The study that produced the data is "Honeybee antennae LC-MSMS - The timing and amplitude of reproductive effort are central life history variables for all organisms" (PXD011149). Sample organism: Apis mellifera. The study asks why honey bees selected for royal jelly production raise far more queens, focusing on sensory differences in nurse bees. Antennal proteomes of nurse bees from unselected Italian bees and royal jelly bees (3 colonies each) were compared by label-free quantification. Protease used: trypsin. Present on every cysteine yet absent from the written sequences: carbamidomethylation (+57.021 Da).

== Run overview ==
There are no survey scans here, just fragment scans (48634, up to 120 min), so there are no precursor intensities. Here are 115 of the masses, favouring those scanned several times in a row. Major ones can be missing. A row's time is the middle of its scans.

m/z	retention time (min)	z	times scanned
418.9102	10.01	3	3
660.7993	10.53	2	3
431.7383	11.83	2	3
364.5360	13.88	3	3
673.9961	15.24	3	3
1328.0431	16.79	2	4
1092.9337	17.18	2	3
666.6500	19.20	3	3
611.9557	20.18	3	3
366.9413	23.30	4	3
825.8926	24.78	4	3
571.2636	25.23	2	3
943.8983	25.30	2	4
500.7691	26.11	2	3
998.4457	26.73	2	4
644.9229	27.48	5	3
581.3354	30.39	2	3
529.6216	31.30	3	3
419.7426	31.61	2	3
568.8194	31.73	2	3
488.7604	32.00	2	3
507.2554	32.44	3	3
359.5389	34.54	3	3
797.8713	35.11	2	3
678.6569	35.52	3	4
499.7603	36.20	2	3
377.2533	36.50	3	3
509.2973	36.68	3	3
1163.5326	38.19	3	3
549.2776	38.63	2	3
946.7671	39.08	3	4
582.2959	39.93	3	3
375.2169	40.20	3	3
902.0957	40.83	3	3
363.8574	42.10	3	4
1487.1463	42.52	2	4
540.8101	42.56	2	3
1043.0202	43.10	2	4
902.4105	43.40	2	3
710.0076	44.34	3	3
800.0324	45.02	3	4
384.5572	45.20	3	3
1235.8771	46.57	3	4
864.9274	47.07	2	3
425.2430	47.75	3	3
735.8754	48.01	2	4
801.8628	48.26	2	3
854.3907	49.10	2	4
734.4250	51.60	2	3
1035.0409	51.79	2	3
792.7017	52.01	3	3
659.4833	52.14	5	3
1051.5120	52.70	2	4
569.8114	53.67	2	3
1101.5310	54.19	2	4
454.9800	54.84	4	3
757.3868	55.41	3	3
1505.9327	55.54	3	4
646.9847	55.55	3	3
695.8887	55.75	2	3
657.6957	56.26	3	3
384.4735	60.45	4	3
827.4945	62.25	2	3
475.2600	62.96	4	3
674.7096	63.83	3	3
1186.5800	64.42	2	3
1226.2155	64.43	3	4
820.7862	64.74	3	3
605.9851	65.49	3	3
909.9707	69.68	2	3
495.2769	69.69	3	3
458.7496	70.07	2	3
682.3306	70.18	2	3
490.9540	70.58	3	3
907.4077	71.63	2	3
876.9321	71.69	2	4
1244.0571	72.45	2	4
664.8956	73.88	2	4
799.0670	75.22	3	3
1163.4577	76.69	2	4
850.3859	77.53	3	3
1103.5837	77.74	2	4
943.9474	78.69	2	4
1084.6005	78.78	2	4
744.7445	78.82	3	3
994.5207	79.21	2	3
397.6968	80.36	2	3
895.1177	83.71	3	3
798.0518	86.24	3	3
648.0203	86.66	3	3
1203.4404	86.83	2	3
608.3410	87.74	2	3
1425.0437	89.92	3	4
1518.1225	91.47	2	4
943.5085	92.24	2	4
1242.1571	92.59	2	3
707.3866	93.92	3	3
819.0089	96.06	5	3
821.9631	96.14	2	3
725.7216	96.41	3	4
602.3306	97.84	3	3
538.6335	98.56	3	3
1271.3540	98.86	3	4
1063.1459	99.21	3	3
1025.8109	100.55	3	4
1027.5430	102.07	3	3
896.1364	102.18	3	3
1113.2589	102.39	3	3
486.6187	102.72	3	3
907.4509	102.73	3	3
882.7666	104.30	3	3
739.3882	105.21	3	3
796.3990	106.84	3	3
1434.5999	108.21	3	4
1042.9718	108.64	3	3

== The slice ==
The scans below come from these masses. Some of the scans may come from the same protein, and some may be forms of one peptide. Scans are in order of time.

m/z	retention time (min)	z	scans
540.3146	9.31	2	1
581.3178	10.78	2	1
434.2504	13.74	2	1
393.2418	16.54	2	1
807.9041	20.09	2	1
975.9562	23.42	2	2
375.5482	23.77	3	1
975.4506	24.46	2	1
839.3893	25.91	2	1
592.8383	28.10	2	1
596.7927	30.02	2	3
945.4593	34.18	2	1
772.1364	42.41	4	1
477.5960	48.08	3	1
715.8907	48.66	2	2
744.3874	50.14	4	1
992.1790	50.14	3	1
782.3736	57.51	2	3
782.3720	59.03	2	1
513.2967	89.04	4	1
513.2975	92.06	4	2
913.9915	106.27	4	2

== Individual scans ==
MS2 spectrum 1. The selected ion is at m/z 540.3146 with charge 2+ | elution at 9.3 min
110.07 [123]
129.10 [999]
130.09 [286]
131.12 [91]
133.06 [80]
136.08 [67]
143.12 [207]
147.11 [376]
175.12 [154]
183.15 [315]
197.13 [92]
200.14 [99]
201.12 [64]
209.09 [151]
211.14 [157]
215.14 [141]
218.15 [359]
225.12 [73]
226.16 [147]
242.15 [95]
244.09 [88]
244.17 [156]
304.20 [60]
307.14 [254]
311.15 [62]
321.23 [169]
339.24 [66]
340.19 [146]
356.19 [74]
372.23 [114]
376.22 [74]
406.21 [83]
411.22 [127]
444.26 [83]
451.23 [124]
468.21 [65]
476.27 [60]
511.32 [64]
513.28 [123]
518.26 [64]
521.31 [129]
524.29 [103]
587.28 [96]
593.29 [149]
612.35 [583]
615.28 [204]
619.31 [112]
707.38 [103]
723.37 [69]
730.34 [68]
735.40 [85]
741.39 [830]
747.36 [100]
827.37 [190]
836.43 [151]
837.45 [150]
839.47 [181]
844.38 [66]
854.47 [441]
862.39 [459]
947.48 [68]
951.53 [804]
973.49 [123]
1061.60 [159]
Assigned peaks: y1 (175.12), b2 (226.16), b3-H2O (321.23), b3 (339.24), int PIE (340.19), int PIEA (411.22), y4 (444.26), y9(2+) (476.27), b5-H2O (521.31), y5-NH3 (524.29), y6 (612.35), y7 (741.39), y8-NH3 (837.45), y8 (854.47), y9 (951.53)
Peptide call: KPIEAPPATR 99%
Source protein: Microtubule-associated protein futsch (LOC725131, A0A7M7SP15)

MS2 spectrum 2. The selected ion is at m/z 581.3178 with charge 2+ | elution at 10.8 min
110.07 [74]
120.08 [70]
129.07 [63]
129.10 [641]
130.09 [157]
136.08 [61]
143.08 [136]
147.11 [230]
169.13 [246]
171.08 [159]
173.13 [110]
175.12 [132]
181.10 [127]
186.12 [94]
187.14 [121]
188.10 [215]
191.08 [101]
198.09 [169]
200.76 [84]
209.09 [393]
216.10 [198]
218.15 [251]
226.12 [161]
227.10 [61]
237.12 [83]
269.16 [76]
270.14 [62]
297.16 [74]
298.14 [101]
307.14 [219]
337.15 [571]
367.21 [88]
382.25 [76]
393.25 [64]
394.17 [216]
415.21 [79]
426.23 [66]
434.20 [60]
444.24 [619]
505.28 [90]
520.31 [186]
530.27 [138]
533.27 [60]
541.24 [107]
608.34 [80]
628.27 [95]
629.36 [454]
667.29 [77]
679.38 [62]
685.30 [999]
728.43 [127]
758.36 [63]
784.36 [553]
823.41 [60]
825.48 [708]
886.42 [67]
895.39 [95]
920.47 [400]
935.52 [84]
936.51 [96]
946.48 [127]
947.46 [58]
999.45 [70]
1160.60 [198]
Assigned peaks: y1-H2O (129.10), y1-NH3 (130.09), y1 (147.11), a2 (181.10), b2-H2O (191.08), b2 (209.09), y2 (218.15), int PEA (298.14), b3 (337.15), int PVGK (382.25), y4-H2O (426.23), b4 (434.20), y4 (444.24), a5 (505.28), b5 (533.27), int PVGKPE (608.34), y6 (629.36), y7 (728.43), y8 (825.48), y9-H2O (935.52), y9-NH3 (936.51)
Peptide call: (pyro)-QPQPVGKPEAK 99%
Source protein: Microtubule-associated protein futsch (LOC725131, A0A7M7SP15)

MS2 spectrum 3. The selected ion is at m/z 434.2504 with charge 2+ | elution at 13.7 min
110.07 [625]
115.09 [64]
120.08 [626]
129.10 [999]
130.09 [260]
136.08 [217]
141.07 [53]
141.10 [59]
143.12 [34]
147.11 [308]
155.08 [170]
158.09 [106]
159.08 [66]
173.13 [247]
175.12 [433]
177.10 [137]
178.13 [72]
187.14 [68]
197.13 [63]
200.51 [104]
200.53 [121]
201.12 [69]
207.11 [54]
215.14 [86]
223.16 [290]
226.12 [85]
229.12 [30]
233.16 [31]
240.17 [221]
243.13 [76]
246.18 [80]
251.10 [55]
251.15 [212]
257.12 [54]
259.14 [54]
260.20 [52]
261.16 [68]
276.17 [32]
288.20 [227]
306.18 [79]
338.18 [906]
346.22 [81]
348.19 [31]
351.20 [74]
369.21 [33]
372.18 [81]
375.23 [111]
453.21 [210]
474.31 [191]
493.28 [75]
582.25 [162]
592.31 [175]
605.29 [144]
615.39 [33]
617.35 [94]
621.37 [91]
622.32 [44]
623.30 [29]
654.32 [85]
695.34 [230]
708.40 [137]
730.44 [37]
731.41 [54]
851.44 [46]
Assigned peaks: immonium H (110.07), y1-H2O (129.10), y1-NH3 (130.09), y1 (147.11), a2 (223.16), y2 (246.18), b2 (251.15), b3-H2O (346.22), int IEE (372.18), b4 (493.28), y5 (617.35), b5 (622.32), y6 (730.44)
Peptide call: HIIEEVK 98%
Source protein: Microtubule-associated protein futsch (LOC725131, A0A7M7SP15)

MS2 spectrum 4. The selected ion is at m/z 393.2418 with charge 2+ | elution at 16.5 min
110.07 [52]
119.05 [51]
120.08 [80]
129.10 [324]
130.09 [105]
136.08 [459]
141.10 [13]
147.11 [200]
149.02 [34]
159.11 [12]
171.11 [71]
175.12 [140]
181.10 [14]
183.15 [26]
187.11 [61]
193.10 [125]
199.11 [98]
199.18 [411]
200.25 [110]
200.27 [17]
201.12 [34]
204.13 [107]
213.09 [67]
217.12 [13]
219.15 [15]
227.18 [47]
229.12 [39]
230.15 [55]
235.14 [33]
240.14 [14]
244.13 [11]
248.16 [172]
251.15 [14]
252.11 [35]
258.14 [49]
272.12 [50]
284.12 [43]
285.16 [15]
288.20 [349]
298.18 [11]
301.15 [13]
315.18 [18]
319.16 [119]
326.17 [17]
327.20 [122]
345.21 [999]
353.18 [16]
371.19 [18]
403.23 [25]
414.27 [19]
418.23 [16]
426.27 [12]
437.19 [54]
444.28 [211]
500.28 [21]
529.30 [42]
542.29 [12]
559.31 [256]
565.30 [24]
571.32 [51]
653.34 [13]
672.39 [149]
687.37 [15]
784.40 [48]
Assigned peaks: y1-H2O (129.10), y1-NH3 (130.09), y1 (147.11), int PT-CO (171.11), int PT-H2O (181.10), int PT (199.11), a2 (199.18), int ID-CO (201.12), b2 (227.18), int ID (229.12), y2-H2O (230.15), y2 (248.16), int VPT (298.18), y3-H2O (327.20), y3 (345.21), y4-H2O (426.27), y4 (444.28), y5-NH3 (542.29), y5 (559.31), y6 (672.39)
Peptide call: LIDVPTK 98%
Source protein: Microtubule-associated protein futsch (LOC725131, A0A7M7SP15)

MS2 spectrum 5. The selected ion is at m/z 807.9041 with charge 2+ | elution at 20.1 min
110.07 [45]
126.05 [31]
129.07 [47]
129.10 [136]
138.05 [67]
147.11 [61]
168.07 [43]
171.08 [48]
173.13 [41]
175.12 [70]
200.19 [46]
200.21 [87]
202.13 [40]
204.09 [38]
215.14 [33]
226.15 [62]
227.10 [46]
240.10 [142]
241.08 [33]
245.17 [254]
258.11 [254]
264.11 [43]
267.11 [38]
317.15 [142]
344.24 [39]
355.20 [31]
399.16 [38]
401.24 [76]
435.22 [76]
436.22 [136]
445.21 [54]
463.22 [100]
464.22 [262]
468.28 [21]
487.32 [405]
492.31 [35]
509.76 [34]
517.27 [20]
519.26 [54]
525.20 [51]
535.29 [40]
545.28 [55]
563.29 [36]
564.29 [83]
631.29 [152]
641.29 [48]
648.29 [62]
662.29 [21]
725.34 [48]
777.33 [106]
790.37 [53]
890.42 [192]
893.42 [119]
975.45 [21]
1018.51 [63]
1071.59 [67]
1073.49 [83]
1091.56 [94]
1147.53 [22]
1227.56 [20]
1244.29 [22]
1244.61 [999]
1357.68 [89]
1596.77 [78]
Assigned peaks: y1 (175.12), b2-H2O (240.10), b2-NH3 (241.08), b2 (258.11), int PEK (355.20), int IPEK (468.28), y8(2+) (509.76), y4 (519.26), y5 (648.29), y6 (777.33), y7 (890.42), y8 (1018.51), y10-NH3 (1227.56), y10 (1244.61), y11 (1357.68)
Peptide call: EQIPEKLEESQER 99%
Source protein: Microtubule-associated protein futsch (LOC725131, A0A7M7SP15)

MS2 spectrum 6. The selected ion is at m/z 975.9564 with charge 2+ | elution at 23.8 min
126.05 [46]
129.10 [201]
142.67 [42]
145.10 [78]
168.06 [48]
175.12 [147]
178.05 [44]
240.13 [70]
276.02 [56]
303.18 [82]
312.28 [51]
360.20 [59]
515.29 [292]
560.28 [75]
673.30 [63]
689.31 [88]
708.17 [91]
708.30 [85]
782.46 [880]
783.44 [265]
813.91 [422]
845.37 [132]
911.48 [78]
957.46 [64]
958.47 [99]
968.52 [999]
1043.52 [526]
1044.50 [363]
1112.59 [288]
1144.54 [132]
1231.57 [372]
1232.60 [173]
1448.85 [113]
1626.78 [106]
Assigned peaks: y1 (175.12), y4 (360.20), y6 (560.28), y7 (689.31), y11 (1043.52), y12 (1144.54), y13 (1231.57)
Peptide call: GTADSSTVSTPSGIEAEAGGR at M+1 90%
Source protein: Microtubule-associated protein futsch (LOC725131, A0A7M7SP15)

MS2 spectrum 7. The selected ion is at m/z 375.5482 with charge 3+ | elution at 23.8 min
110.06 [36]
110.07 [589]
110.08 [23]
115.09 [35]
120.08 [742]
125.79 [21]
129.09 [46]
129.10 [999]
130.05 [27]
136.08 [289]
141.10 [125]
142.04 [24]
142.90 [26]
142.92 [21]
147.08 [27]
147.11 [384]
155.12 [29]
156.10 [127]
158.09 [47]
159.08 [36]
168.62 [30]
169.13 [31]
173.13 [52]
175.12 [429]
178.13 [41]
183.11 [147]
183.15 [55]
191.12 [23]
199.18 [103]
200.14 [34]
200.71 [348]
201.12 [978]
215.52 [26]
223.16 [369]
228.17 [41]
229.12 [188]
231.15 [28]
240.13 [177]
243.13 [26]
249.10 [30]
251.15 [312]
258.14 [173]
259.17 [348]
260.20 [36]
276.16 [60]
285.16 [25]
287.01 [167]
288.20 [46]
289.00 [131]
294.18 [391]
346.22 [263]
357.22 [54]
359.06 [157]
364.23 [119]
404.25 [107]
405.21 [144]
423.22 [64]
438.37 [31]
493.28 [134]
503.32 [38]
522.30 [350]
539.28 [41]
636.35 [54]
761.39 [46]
Against scan 3, the neutral mass is about 257.14 Da heavier. Recurring here: scan 3's b2, b4 and y1. Moved by the same mass: scan 3's y2 to 503.32 (y4 here).
Assigned peaks: immonium H (110.07), y1-H2O (129.10), y1 (147.11), a2 (223.16), b2 (251.15), y2-H2O (258.14), y2 (276.16), b3-H2O (346.22), int EVK (357.22), b3 (364.23), y3 (404.25), b4 (493.28), y4 (503.32), y6 (761.39)
Peptide call: HIIEEVKEK 99%
Source protein: Microtubule-associated protein futsch (LOC725131, A0A7M7SP15)

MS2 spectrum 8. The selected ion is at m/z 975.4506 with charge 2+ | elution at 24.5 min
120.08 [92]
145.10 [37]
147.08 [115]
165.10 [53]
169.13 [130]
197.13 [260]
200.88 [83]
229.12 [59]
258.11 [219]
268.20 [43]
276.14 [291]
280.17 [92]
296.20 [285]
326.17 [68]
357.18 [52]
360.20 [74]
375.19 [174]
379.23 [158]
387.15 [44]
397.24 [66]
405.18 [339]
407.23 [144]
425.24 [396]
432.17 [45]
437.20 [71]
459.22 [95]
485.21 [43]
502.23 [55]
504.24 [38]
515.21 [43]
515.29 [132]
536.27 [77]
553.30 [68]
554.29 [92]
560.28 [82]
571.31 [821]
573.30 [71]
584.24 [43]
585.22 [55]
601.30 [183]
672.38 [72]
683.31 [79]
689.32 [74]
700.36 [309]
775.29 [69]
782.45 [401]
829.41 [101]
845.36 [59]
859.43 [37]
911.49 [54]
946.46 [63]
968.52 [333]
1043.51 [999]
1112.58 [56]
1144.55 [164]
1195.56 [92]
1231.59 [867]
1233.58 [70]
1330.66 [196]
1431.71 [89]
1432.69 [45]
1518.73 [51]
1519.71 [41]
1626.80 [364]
Assigned peaks: int EAG (258.11), y4 (360.20), int SSTV (375.19), b5 (432.17), y6 (560.28), y7 (689.32), y9 (859.43), y10 (946.46), y11 (1043.51), y12 (1144.55), y13 (1231.59), y14 (1330.66), y15 (1431.71), y16 (1518.73)
Peptide call: GTADSSTVSTPSGIEAEAGGR 90%
Source protein: Microtubule-associated protein futsch (LOC725131, A0A7M7SP15)

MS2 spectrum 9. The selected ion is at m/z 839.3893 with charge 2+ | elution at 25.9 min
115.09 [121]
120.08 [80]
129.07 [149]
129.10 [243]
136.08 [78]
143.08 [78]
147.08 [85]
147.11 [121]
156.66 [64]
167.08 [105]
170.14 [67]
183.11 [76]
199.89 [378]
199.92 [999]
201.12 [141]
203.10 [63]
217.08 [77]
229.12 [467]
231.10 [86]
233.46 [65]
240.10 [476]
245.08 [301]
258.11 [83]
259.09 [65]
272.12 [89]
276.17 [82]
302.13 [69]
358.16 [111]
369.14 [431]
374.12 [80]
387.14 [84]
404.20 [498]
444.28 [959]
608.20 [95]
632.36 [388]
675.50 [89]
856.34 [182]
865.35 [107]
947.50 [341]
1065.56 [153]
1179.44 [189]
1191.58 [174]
Assigned peaks: y1-H2O (129.10), y1 (147.11), a2 (201.12), b2 (229.12), b3 (358.16), int DEE (374.12), y4 (444.28), y6 (632.36), y9 (947.50), y11 (1191.58)
Peptide call: IDEEDETDVSTPSLK 99%
Source protein: Uncharacterized protein LOC726616 (726616, A0A7M7FZ43)

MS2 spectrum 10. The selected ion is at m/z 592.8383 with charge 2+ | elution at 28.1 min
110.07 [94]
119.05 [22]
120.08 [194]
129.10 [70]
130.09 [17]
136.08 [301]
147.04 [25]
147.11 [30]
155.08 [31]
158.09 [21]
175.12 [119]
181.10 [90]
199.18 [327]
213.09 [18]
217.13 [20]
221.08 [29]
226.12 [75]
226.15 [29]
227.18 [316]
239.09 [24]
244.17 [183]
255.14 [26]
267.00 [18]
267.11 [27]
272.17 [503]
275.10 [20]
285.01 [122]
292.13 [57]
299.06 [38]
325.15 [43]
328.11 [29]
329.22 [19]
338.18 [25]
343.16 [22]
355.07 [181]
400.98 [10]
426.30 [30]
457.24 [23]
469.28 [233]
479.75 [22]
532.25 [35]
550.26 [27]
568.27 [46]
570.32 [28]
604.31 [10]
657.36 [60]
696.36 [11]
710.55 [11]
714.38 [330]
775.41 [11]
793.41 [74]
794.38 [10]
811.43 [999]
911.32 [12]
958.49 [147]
Assigned peaks: immonium F (120.08), y1-H2O (129.10), y1-NH3 (130.09), y1 (147.11), int PG (155.08), a2 (199.18), int PQ (226.12), y2-H2O (226.15), b2 (227.18), y2 (244.17), int PGST (343.16), y4 (469.28), y9(2+) (479.75), int PGSTPQ (568.27), y5 (570.32), y6 (657.36), y7-H2O (696.36), y7 (714.38), y8 (811.43), y9 (958.49)
Peptide call: ILFPGSTPQPK 99%
Source protein: Microtubule-associated protein futsch (LOC725131, A0A7M7SP15)

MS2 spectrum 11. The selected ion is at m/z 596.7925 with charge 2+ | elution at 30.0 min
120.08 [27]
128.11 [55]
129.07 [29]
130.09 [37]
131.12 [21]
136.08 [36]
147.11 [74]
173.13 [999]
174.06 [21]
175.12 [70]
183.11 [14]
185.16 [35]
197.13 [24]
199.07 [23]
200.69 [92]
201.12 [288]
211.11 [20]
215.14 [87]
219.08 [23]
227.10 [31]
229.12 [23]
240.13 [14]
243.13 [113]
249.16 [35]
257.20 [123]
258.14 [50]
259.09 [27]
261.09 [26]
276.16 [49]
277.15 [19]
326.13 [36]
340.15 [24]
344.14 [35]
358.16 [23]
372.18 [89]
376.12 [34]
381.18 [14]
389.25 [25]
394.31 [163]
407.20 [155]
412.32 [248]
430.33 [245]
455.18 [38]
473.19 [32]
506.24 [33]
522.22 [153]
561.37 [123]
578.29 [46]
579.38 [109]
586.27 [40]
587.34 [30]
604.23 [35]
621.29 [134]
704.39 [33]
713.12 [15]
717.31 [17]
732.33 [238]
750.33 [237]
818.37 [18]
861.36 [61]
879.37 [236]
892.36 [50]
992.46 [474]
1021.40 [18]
Assigned peaks: y1-NH3 (130.09), y1 (147.11), a2 (173.13), b2-H2O (183.11), b2 (201.12), int EV-H2O (211.11), int LE-CO (215.14), int EV (229.12), int LE (243.13), y2-H2O (258.14), int EE (259.09), int ME (261.09), y2 (276.16), int EVD-H2O (326.13), int EEV-H2O (340.15), int EVD (344.14), int EEV (358.16), int LEE (372.18), int DME (376.12), y3 (407.20), int EEVD (473.19), y4 (522.22), y5 (621.29), y6 (750.33), y7 (879.37), y8 (992.46)
Peptide call: TVLEEVDMEK 99%
Source protein: Microtubule-associated protein futsch (LOC725131, A0A7M7SP15)

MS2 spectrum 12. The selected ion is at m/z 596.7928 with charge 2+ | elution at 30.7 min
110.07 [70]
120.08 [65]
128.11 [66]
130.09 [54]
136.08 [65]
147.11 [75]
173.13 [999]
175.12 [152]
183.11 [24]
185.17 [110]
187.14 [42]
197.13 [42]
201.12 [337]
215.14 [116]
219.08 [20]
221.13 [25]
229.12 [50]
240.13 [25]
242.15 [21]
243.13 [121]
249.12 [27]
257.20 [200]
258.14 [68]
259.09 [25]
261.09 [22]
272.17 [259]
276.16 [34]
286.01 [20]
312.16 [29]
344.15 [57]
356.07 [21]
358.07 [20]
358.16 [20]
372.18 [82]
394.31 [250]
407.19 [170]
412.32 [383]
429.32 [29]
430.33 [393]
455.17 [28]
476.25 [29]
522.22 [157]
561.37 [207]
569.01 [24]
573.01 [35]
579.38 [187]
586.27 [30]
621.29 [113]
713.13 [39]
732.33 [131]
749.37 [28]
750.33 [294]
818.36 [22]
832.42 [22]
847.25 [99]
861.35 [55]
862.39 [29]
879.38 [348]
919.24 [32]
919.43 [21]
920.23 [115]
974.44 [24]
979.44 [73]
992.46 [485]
The same precursor as scan 11. The peaks in common include that scan's y1, y2, y3, y4, y5, y6, y7 and y8.
Assigned peaks: y1-NH3 (130.09), y1 (147.11), a2 (173.13), b2-H2O (183.11), b2 (201.12), int LE-CO (215.14), int EV (229.12), int LE (243.13), y2-H2O (258.14), int EE (259.09), int ME (261.09), y2 (276.16), int EVD (344.15), int LEE (372.18), y3 (407.19), y4 (522.22), y5 (621.29), y6-H2O (732.33), y6 (750.33), y7 (879.38), y8-H2O (974.44), y8 (992.46)
Peptide call: TVLEEVDMEK 99%
Source protein: Microtubule-associated protein futsch (LOC725131, A0A7M7SP15)

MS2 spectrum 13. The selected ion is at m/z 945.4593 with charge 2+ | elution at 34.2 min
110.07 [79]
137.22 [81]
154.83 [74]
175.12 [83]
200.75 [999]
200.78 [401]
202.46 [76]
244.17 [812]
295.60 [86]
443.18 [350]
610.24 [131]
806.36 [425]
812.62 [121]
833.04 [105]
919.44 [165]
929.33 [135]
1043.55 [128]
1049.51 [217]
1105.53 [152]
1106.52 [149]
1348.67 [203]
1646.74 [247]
Assigned peaks: immonium H (110.07), y2 (244.17), b4 (443.18), y9 (1049.51), y12 (1348.67), b15 (1646.74)
Peptide call: TPDEVADLPVHEEVDPK 90%
Source protein: Microtubule-associated protein futsch (LOC725131, A0A7M7SP15)

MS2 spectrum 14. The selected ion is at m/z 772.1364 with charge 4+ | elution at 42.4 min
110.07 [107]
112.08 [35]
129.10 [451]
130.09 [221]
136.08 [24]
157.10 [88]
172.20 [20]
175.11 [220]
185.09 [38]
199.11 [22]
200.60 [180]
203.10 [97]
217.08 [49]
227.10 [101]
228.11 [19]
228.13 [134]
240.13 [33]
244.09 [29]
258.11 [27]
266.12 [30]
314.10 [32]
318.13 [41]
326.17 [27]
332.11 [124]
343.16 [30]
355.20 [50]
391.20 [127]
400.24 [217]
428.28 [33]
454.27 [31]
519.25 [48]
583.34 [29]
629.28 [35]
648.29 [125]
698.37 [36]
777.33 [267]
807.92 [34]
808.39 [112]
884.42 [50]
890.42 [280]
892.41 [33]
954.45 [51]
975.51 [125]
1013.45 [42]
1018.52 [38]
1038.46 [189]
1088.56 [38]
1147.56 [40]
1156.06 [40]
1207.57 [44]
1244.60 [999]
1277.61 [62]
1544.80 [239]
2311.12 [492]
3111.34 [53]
Against scan 5, the neutral mass is about 1470.72 Da heavier. Recurring here: that scan's y4, y5, y6, y7, y8 and y10.
Assigned peaks: a2 (175.11), b2-H2O (185.09), b2 (203.10), int TD (217.08), int PE (227.10), int DQ (244.09), int EQ (258.11), int DTD-H2O (314.10), b3 (318.13), int DTD (332.11), y4 (519.25), b6-H2O (629.28), y5 (648.29), y6 (777.33), y7 (890.42), y8 (1018.52), y9 (1147.56), y19(2+) (1156.06), y10 (1244.60), y19 (2311.12)
Peptide call: TTDTDLKPEVDQKEQIPEKLEESQER 90%
Source protein: Microtubule-associated protein futsch (LOC725131, A0A7M7SP15)

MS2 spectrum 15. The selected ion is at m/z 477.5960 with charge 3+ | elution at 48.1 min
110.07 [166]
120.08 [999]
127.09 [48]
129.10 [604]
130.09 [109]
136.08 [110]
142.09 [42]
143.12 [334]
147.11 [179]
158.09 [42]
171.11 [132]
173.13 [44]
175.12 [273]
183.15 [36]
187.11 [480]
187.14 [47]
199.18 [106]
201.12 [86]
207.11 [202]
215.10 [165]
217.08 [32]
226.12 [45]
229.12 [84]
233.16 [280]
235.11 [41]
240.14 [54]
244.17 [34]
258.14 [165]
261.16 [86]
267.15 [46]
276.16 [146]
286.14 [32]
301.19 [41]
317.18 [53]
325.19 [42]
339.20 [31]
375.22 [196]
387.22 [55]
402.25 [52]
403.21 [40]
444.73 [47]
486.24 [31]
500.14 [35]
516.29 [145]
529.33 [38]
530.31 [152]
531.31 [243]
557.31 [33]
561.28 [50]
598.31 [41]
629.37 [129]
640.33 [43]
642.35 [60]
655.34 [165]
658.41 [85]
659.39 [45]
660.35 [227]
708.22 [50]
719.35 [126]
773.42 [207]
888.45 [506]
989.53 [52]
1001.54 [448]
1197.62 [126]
Assigned peaks: y1-H2O (129.10), y1-NH3 (130.09), y1 (147.11), a2 (187.11), b2 (215.10), y2-H2O (258.14), y2 (276.16), int EGV (286.14), y3 (375.22), y7(2+) (387.22), y5 (531.31), b6-H2O (640.33), y6-H2O (642.35), y6 (660.35), y9 (989.53)
Peptide call: DVVKDTLEGVVEK 99%
Source protein: Microtubule-associated protein futsch (LOC725131, A0A7M7SP15)

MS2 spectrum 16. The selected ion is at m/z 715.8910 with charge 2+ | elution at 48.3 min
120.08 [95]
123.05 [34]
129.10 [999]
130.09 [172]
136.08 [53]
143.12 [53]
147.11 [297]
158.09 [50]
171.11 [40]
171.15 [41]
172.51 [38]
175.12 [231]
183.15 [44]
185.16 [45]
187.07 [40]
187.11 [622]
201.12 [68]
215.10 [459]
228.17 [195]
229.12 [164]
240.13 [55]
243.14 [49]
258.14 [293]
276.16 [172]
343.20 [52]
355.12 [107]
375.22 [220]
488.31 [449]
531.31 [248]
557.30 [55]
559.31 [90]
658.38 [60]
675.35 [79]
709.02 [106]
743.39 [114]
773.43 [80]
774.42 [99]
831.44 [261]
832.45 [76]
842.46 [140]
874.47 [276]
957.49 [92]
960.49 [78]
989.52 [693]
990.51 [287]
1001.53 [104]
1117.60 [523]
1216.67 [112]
Same neutral mass as scan 15, in a different charge state and at about the same time. Shared peaks include scan 15's b2, y1, y2, y3, y5 and y9.
Assigned peaks: y1-H2O (129.10), y1-NH3 (130.09), y1 (147.11), int EG (187.07), a2 (187.11), int VE-CO (201.12), b2 (215.10), int VK (228.17), int VE (229.12), int LE (243.14), y2-H2O (258.14), y2 (276.16), int VKD (343.20), y3 (375.22), y5 (531.31), b5 (557.30), y10(2+) (559.31), y12(2+) (658.38), y7 (773.43), y8 (874.47), b9 (957.49), y9 (989.52), y10 (1117.60), y11 (1216.67)
Peptide call: DVVKDTLEGVVEK 99%
Source protein: Microtubule-associated protein futsch (LOC725131, A0A7M7SP15)

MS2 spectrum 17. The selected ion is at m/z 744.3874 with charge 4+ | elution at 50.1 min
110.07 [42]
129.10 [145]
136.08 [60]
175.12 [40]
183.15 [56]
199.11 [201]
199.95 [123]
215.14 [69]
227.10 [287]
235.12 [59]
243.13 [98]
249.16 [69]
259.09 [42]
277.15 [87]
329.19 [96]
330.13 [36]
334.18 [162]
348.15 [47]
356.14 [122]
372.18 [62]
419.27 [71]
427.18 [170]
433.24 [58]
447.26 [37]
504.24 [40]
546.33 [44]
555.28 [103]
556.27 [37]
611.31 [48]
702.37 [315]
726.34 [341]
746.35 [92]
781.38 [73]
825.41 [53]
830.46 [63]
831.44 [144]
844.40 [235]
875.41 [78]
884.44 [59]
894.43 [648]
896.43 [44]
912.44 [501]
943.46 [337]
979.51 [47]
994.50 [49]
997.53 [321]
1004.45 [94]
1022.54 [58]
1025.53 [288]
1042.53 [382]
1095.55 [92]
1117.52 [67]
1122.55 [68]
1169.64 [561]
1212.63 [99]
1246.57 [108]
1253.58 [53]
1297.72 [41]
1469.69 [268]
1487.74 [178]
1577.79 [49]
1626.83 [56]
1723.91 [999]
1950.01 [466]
Assigned peaks: y1-H2O (129.10), int PE-CO (199.11), int EI-CO (215.14), int PE (227.10), int EI (243.13), int EE (259.09), int EEA (330.13), int EPE (356.14), int EIE (372.18), int PEEA (427.18), int PEEAK (555.28), b5 (611.31), y6 (702.37), b6 (726.34), b7 (825.41), y7 (830.46), a8 (884.44), b8-H2O (894.43), b8 (912.44), b25(3+) (943.46), a9 (997.53), b9 (1025.53), y10 (1169.64), y11 (1297.72), y14 (1626.83), y15 (1723.91), y17 (1950.01)
Peptide call: ERPVEDVSIPEPEEAKPEIKPSEIEK 90%
Source protein: Microtubule-associated protein futsch (LOC725131, A0A7M7SP15)

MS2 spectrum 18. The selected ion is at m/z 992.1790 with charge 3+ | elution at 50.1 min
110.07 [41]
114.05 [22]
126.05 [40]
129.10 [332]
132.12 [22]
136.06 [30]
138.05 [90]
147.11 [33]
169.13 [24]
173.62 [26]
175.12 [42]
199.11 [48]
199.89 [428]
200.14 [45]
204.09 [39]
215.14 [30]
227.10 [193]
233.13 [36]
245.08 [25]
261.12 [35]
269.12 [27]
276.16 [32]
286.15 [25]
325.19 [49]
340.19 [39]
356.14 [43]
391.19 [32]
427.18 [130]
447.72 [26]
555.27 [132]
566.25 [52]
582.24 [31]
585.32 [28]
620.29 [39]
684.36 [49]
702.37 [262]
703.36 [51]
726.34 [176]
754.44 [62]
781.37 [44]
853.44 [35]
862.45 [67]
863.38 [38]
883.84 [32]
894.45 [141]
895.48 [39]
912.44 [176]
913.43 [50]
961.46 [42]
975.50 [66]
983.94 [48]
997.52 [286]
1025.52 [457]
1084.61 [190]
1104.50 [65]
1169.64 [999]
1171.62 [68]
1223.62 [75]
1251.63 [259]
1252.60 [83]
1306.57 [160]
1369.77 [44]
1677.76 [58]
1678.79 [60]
The same neutral mass as scan 17, in a different charge state and at about the same time. Recurring here: scan 17's b6, b8, b9, y6 and y10.
Assigned peaks: y1-H2O (129.10), y1 (147.11), int PE-CO (199.11), int AK (200.14), int PE (227.10), b4-NH3(2+) (233.13), int ED (245.08), b2-NH3 (269.12), y2 (276.16), b2 (286.15), int IPE (340.19), int EPE (356.14), int PEEA (427.18), b8-H2O(2+) (447.72), int PEEAK (555.27), int PEPEE (582.24), y10(2+) (585.32), y6-H2O (684.36), y6 (702.37), b6 (726.34), y15-H2O(2+) (853.44), y15(2+) (862.45), b16-H2O(2+) (894.45), b8 (912.44), y17(2+) (975.50), a9 (997.52), b9 (1025.52), y10 (1169.64), a11 (1223.62), b11 (1251.63)
Peptide call: ERPVEDVSIPEPEEAKPEIKPSEIEK 90%
Source protein: Microtubule-associated protein futsch (LOC725131, A0A7M7SP15)

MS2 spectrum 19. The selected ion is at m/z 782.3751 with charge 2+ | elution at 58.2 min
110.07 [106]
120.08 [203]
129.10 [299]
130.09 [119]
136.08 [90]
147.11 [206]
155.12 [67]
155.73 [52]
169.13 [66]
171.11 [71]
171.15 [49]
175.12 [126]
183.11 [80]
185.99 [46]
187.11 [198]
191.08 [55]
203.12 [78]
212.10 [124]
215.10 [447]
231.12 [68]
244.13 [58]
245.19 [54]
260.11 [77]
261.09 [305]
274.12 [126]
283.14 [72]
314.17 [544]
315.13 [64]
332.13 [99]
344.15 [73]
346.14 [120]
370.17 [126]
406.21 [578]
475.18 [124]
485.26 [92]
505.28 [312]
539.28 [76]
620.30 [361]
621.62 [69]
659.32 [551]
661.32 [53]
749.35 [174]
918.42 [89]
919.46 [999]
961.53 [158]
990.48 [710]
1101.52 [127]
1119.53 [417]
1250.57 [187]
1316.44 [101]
Assigned peaks: y1-H2O (129.10), y1-NH3 (130.09), y1 (147.11), int GL (171.11), a2 (187.11), int VM-CO (203.12), b2 (215.10), int VM (231.12), int VC (260.11), int ME (261.09), b3 (314.17), int MEA (332.13), int EDV (344.15), int DVM (346.14), y3 (406.21), int DVME (475.18), y4 (505.28), y5 (620.30), y6 (749.35), y8 (919.46), y9 (990.48), y10-H2O (1101.52), y10 (1119.53), y11 (1250.57)
Peptide call: VDVMEAGLEDVCVK 99%
Source protein: Microtubule-associated protein futsch (LOC725131, A0A7M7SP15)

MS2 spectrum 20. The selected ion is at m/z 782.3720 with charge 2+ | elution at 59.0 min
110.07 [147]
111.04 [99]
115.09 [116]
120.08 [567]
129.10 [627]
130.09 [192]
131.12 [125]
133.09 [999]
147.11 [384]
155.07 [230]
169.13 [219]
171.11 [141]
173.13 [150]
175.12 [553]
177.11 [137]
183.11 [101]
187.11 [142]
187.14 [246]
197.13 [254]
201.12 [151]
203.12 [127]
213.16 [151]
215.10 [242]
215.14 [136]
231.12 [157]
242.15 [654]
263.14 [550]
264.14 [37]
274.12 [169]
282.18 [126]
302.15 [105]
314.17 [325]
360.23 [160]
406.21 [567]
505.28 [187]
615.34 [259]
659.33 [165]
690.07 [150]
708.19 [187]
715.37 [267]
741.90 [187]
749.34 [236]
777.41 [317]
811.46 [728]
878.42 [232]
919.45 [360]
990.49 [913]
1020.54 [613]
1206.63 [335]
The same precursor as scan 19. The peaks in common include that scan's b2, b3, y1, y3, y4, y6, y8 and y9.
Assigned peaks: y1-H2O (129.10), y1-NH3 (130.09), y1 (147.11), a2 (187.11), b2 (215.10), int AGL (242.15), b3 (314.17), y3 (406.21), y4 (505.28), y6 (749.34), y8 (919.45), y9 (990.49)
Peptide call: VDVMEAGLEDVCVK 99%
Source protein: Microtubule-associated protein futsch (LOC725131, A0A7M7SP15)

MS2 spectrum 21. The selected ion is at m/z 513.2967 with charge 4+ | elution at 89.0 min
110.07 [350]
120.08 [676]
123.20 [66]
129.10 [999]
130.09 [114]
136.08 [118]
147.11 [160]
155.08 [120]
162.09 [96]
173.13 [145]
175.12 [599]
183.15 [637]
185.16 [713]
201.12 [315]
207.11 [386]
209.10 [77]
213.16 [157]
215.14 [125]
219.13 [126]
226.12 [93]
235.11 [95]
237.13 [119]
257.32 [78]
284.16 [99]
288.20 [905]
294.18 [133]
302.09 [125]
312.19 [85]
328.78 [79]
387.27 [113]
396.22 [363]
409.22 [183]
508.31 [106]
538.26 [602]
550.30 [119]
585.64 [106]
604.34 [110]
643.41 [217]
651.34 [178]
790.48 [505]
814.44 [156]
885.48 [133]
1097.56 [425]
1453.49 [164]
Assigned peaks: immonium H (110.07), immonium F (120.08), y1 (175.12), a2 (185.16), b2 (213.16), y2 (288.20), int PLT-H2O (294.18), int PLT (312.19), y4 (550.30), y10-H2O(2+) (604.34), y14(2+) (814.44), y7 (885.48), y9 (1097.56)
Peptide call: IVPLTVTTKPDVHVFDIR 90%
Source protein: Microtubule-associated protein futsch (LOC725131, A0A7M7SP15)

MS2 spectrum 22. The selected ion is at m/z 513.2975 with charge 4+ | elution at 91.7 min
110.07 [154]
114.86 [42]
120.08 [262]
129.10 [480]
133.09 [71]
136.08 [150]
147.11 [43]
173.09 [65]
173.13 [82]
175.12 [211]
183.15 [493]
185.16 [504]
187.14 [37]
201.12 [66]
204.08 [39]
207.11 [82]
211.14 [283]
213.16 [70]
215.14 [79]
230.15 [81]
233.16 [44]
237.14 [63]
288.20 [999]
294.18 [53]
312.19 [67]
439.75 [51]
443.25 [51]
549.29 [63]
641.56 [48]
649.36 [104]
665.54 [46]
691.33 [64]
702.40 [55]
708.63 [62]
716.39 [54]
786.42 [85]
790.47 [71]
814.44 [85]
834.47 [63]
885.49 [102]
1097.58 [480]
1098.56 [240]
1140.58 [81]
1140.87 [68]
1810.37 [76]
The same precursor as scan 21, but 3 min later. Recurring here: that scan's b2, y1, y2, y7, y9 and y14(2+).
Assigned peaks: immonium H (110.07), immonium F (120.08), int TV-CO (173.13), y1 (175.12), int PL-CO (183.15), a2 (185.16), int LT-CO (187.14), int TV (201.12), int PL (211.14), b2 (213.16), int LT (215.14), int TK (230.15), int VH (237.14), y2 (288.20), int PLT-H2O (294.18), int PLT (312.19), y7(2+) (443.25), y9(2+) (549.29), y5 (649.36), y6 (786.42), y14(2+) (814.44), y7 (885.49), y9 (1097.58)
Peptide call: IVPLTVTTKPDVHVFDIR 90%
Source protein: Microtubule-associated protein futsch (LOC725131, A0A7M7SP15)

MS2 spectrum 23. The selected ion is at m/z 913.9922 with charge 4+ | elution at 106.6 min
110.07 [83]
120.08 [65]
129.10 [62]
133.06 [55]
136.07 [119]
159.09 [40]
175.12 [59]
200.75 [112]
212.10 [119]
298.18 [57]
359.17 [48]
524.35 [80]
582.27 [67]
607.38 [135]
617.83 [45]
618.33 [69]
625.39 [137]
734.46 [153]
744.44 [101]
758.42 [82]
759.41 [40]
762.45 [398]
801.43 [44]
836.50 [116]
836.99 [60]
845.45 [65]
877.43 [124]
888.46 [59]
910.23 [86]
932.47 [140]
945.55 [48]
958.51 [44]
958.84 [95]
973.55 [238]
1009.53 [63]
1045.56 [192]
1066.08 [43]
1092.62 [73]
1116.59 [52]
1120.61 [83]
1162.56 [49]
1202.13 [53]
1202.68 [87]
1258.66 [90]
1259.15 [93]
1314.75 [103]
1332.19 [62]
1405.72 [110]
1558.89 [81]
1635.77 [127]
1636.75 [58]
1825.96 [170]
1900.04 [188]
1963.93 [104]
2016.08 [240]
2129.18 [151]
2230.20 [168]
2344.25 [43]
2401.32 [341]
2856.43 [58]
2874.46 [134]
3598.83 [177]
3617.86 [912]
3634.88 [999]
Assigned peaks: none made
Peptide call: no peptide assigned

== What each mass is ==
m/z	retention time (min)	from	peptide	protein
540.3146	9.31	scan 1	KPIEAPPATR	Microtubule-associated protein futsch (A0A7M7SP15)
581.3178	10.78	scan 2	(pyro)-QPQPVGKPEAK	Microtubule-associated protein futsch (A0A7M7SP15)
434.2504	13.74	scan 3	HIIEEVK	Microtubule-associated protein futsch (A0A7M7SP15)
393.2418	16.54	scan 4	LIDVPTK	Microtubule-associated protein futsch (A0A7M7SP15)
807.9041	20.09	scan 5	EQIPEKLEESQER	Microtubule-associated protein futsch (A0A7M7SP15)
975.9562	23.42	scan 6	GTADSSTVSTPSGIEAEAGGR at M+1	Microtubule-associated protein futsch (A0A7M7SP15)
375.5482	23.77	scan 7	HIIEEVKEK	Microtubule-associated protein futsch (A0A7M7SP15)
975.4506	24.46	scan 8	GTADSSTVSTPSGIEAEAGGR	Microtubule-associated protein futsch (A0A7M7SP15)
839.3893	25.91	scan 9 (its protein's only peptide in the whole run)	IDEEDETDVSTPSLK	Uncharacterized protein LOC726616 (A0A7M7FZ43) (rests on one peptide)
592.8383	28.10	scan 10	ILFPGSTPQPK	Microtubule-associated protein futsch (A0A7M7SP15)
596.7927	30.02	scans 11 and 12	TVLEEVDMEK	Microtubule-associated protein futsch (A0A7M7SP15)
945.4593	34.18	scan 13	TPDEVADLPVHEEVDPK	Microtubule-associated protein futsch (A0A7M7SP15)
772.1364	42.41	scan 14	TTDTDLKPEVDQKEQIPEKLEESQER	Microtubule-associated protein futsch (A0A7M7SP15)
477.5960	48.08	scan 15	DVVKDTLEGVVEK	Microtubule-associated protein futsch (A0A7M7SP15)
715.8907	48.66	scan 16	DVVKDTLEGVVEK	Microtubule-associated protein futsch (A0A7M7SP15)
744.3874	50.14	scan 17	ERPVEDVSIPEPEEAKPEIKPSEIEK	Microtubule-associated protein futsch (A0A7M7SP15)
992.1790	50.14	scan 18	ERPVEDVSIPEPEEAKPEIKPSEIEK	Microtubule-associated protein futsch (A0A7M7SP15)
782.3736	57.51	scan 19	VDVMEAGLEDVCVK	Microtubule-associated protein futsch (A0A7M7SP15)
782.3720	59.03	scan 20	VDVMEAGLEDVCVK	Microtubule-associated protein futsch (A0A7M7SP15)
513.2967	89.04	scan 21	IVPLTVTTKPDVHVFDIR	Microtubule-associated protein futsch (A0A7M7SP15)
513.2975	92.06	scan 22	IVPLTVTTKPDVHVFDIR	Microtubule-associated protein futsch (A0A7M7SP15)
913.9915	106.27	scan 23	no label	-

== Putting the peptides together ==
- Scans 1, 2, 3, 4, 5, 6, 7, 8, 10, 11, 12, 13, 14, 15, 16, 17, 18, 19, 20, 21 and 22: 15 peptides of Microtubule-associated protein futsch (LOC725131, A0A7M7SP15). These scans cover residues 489-499, 592-602, 652-661, 841-861, 1104-1129, 1163-1171, 1189-1206, 1216-1232, 1328-1337, 1372-1397, 1506-1518, 1729-1742 and 1944-1950 of its 6312 residues.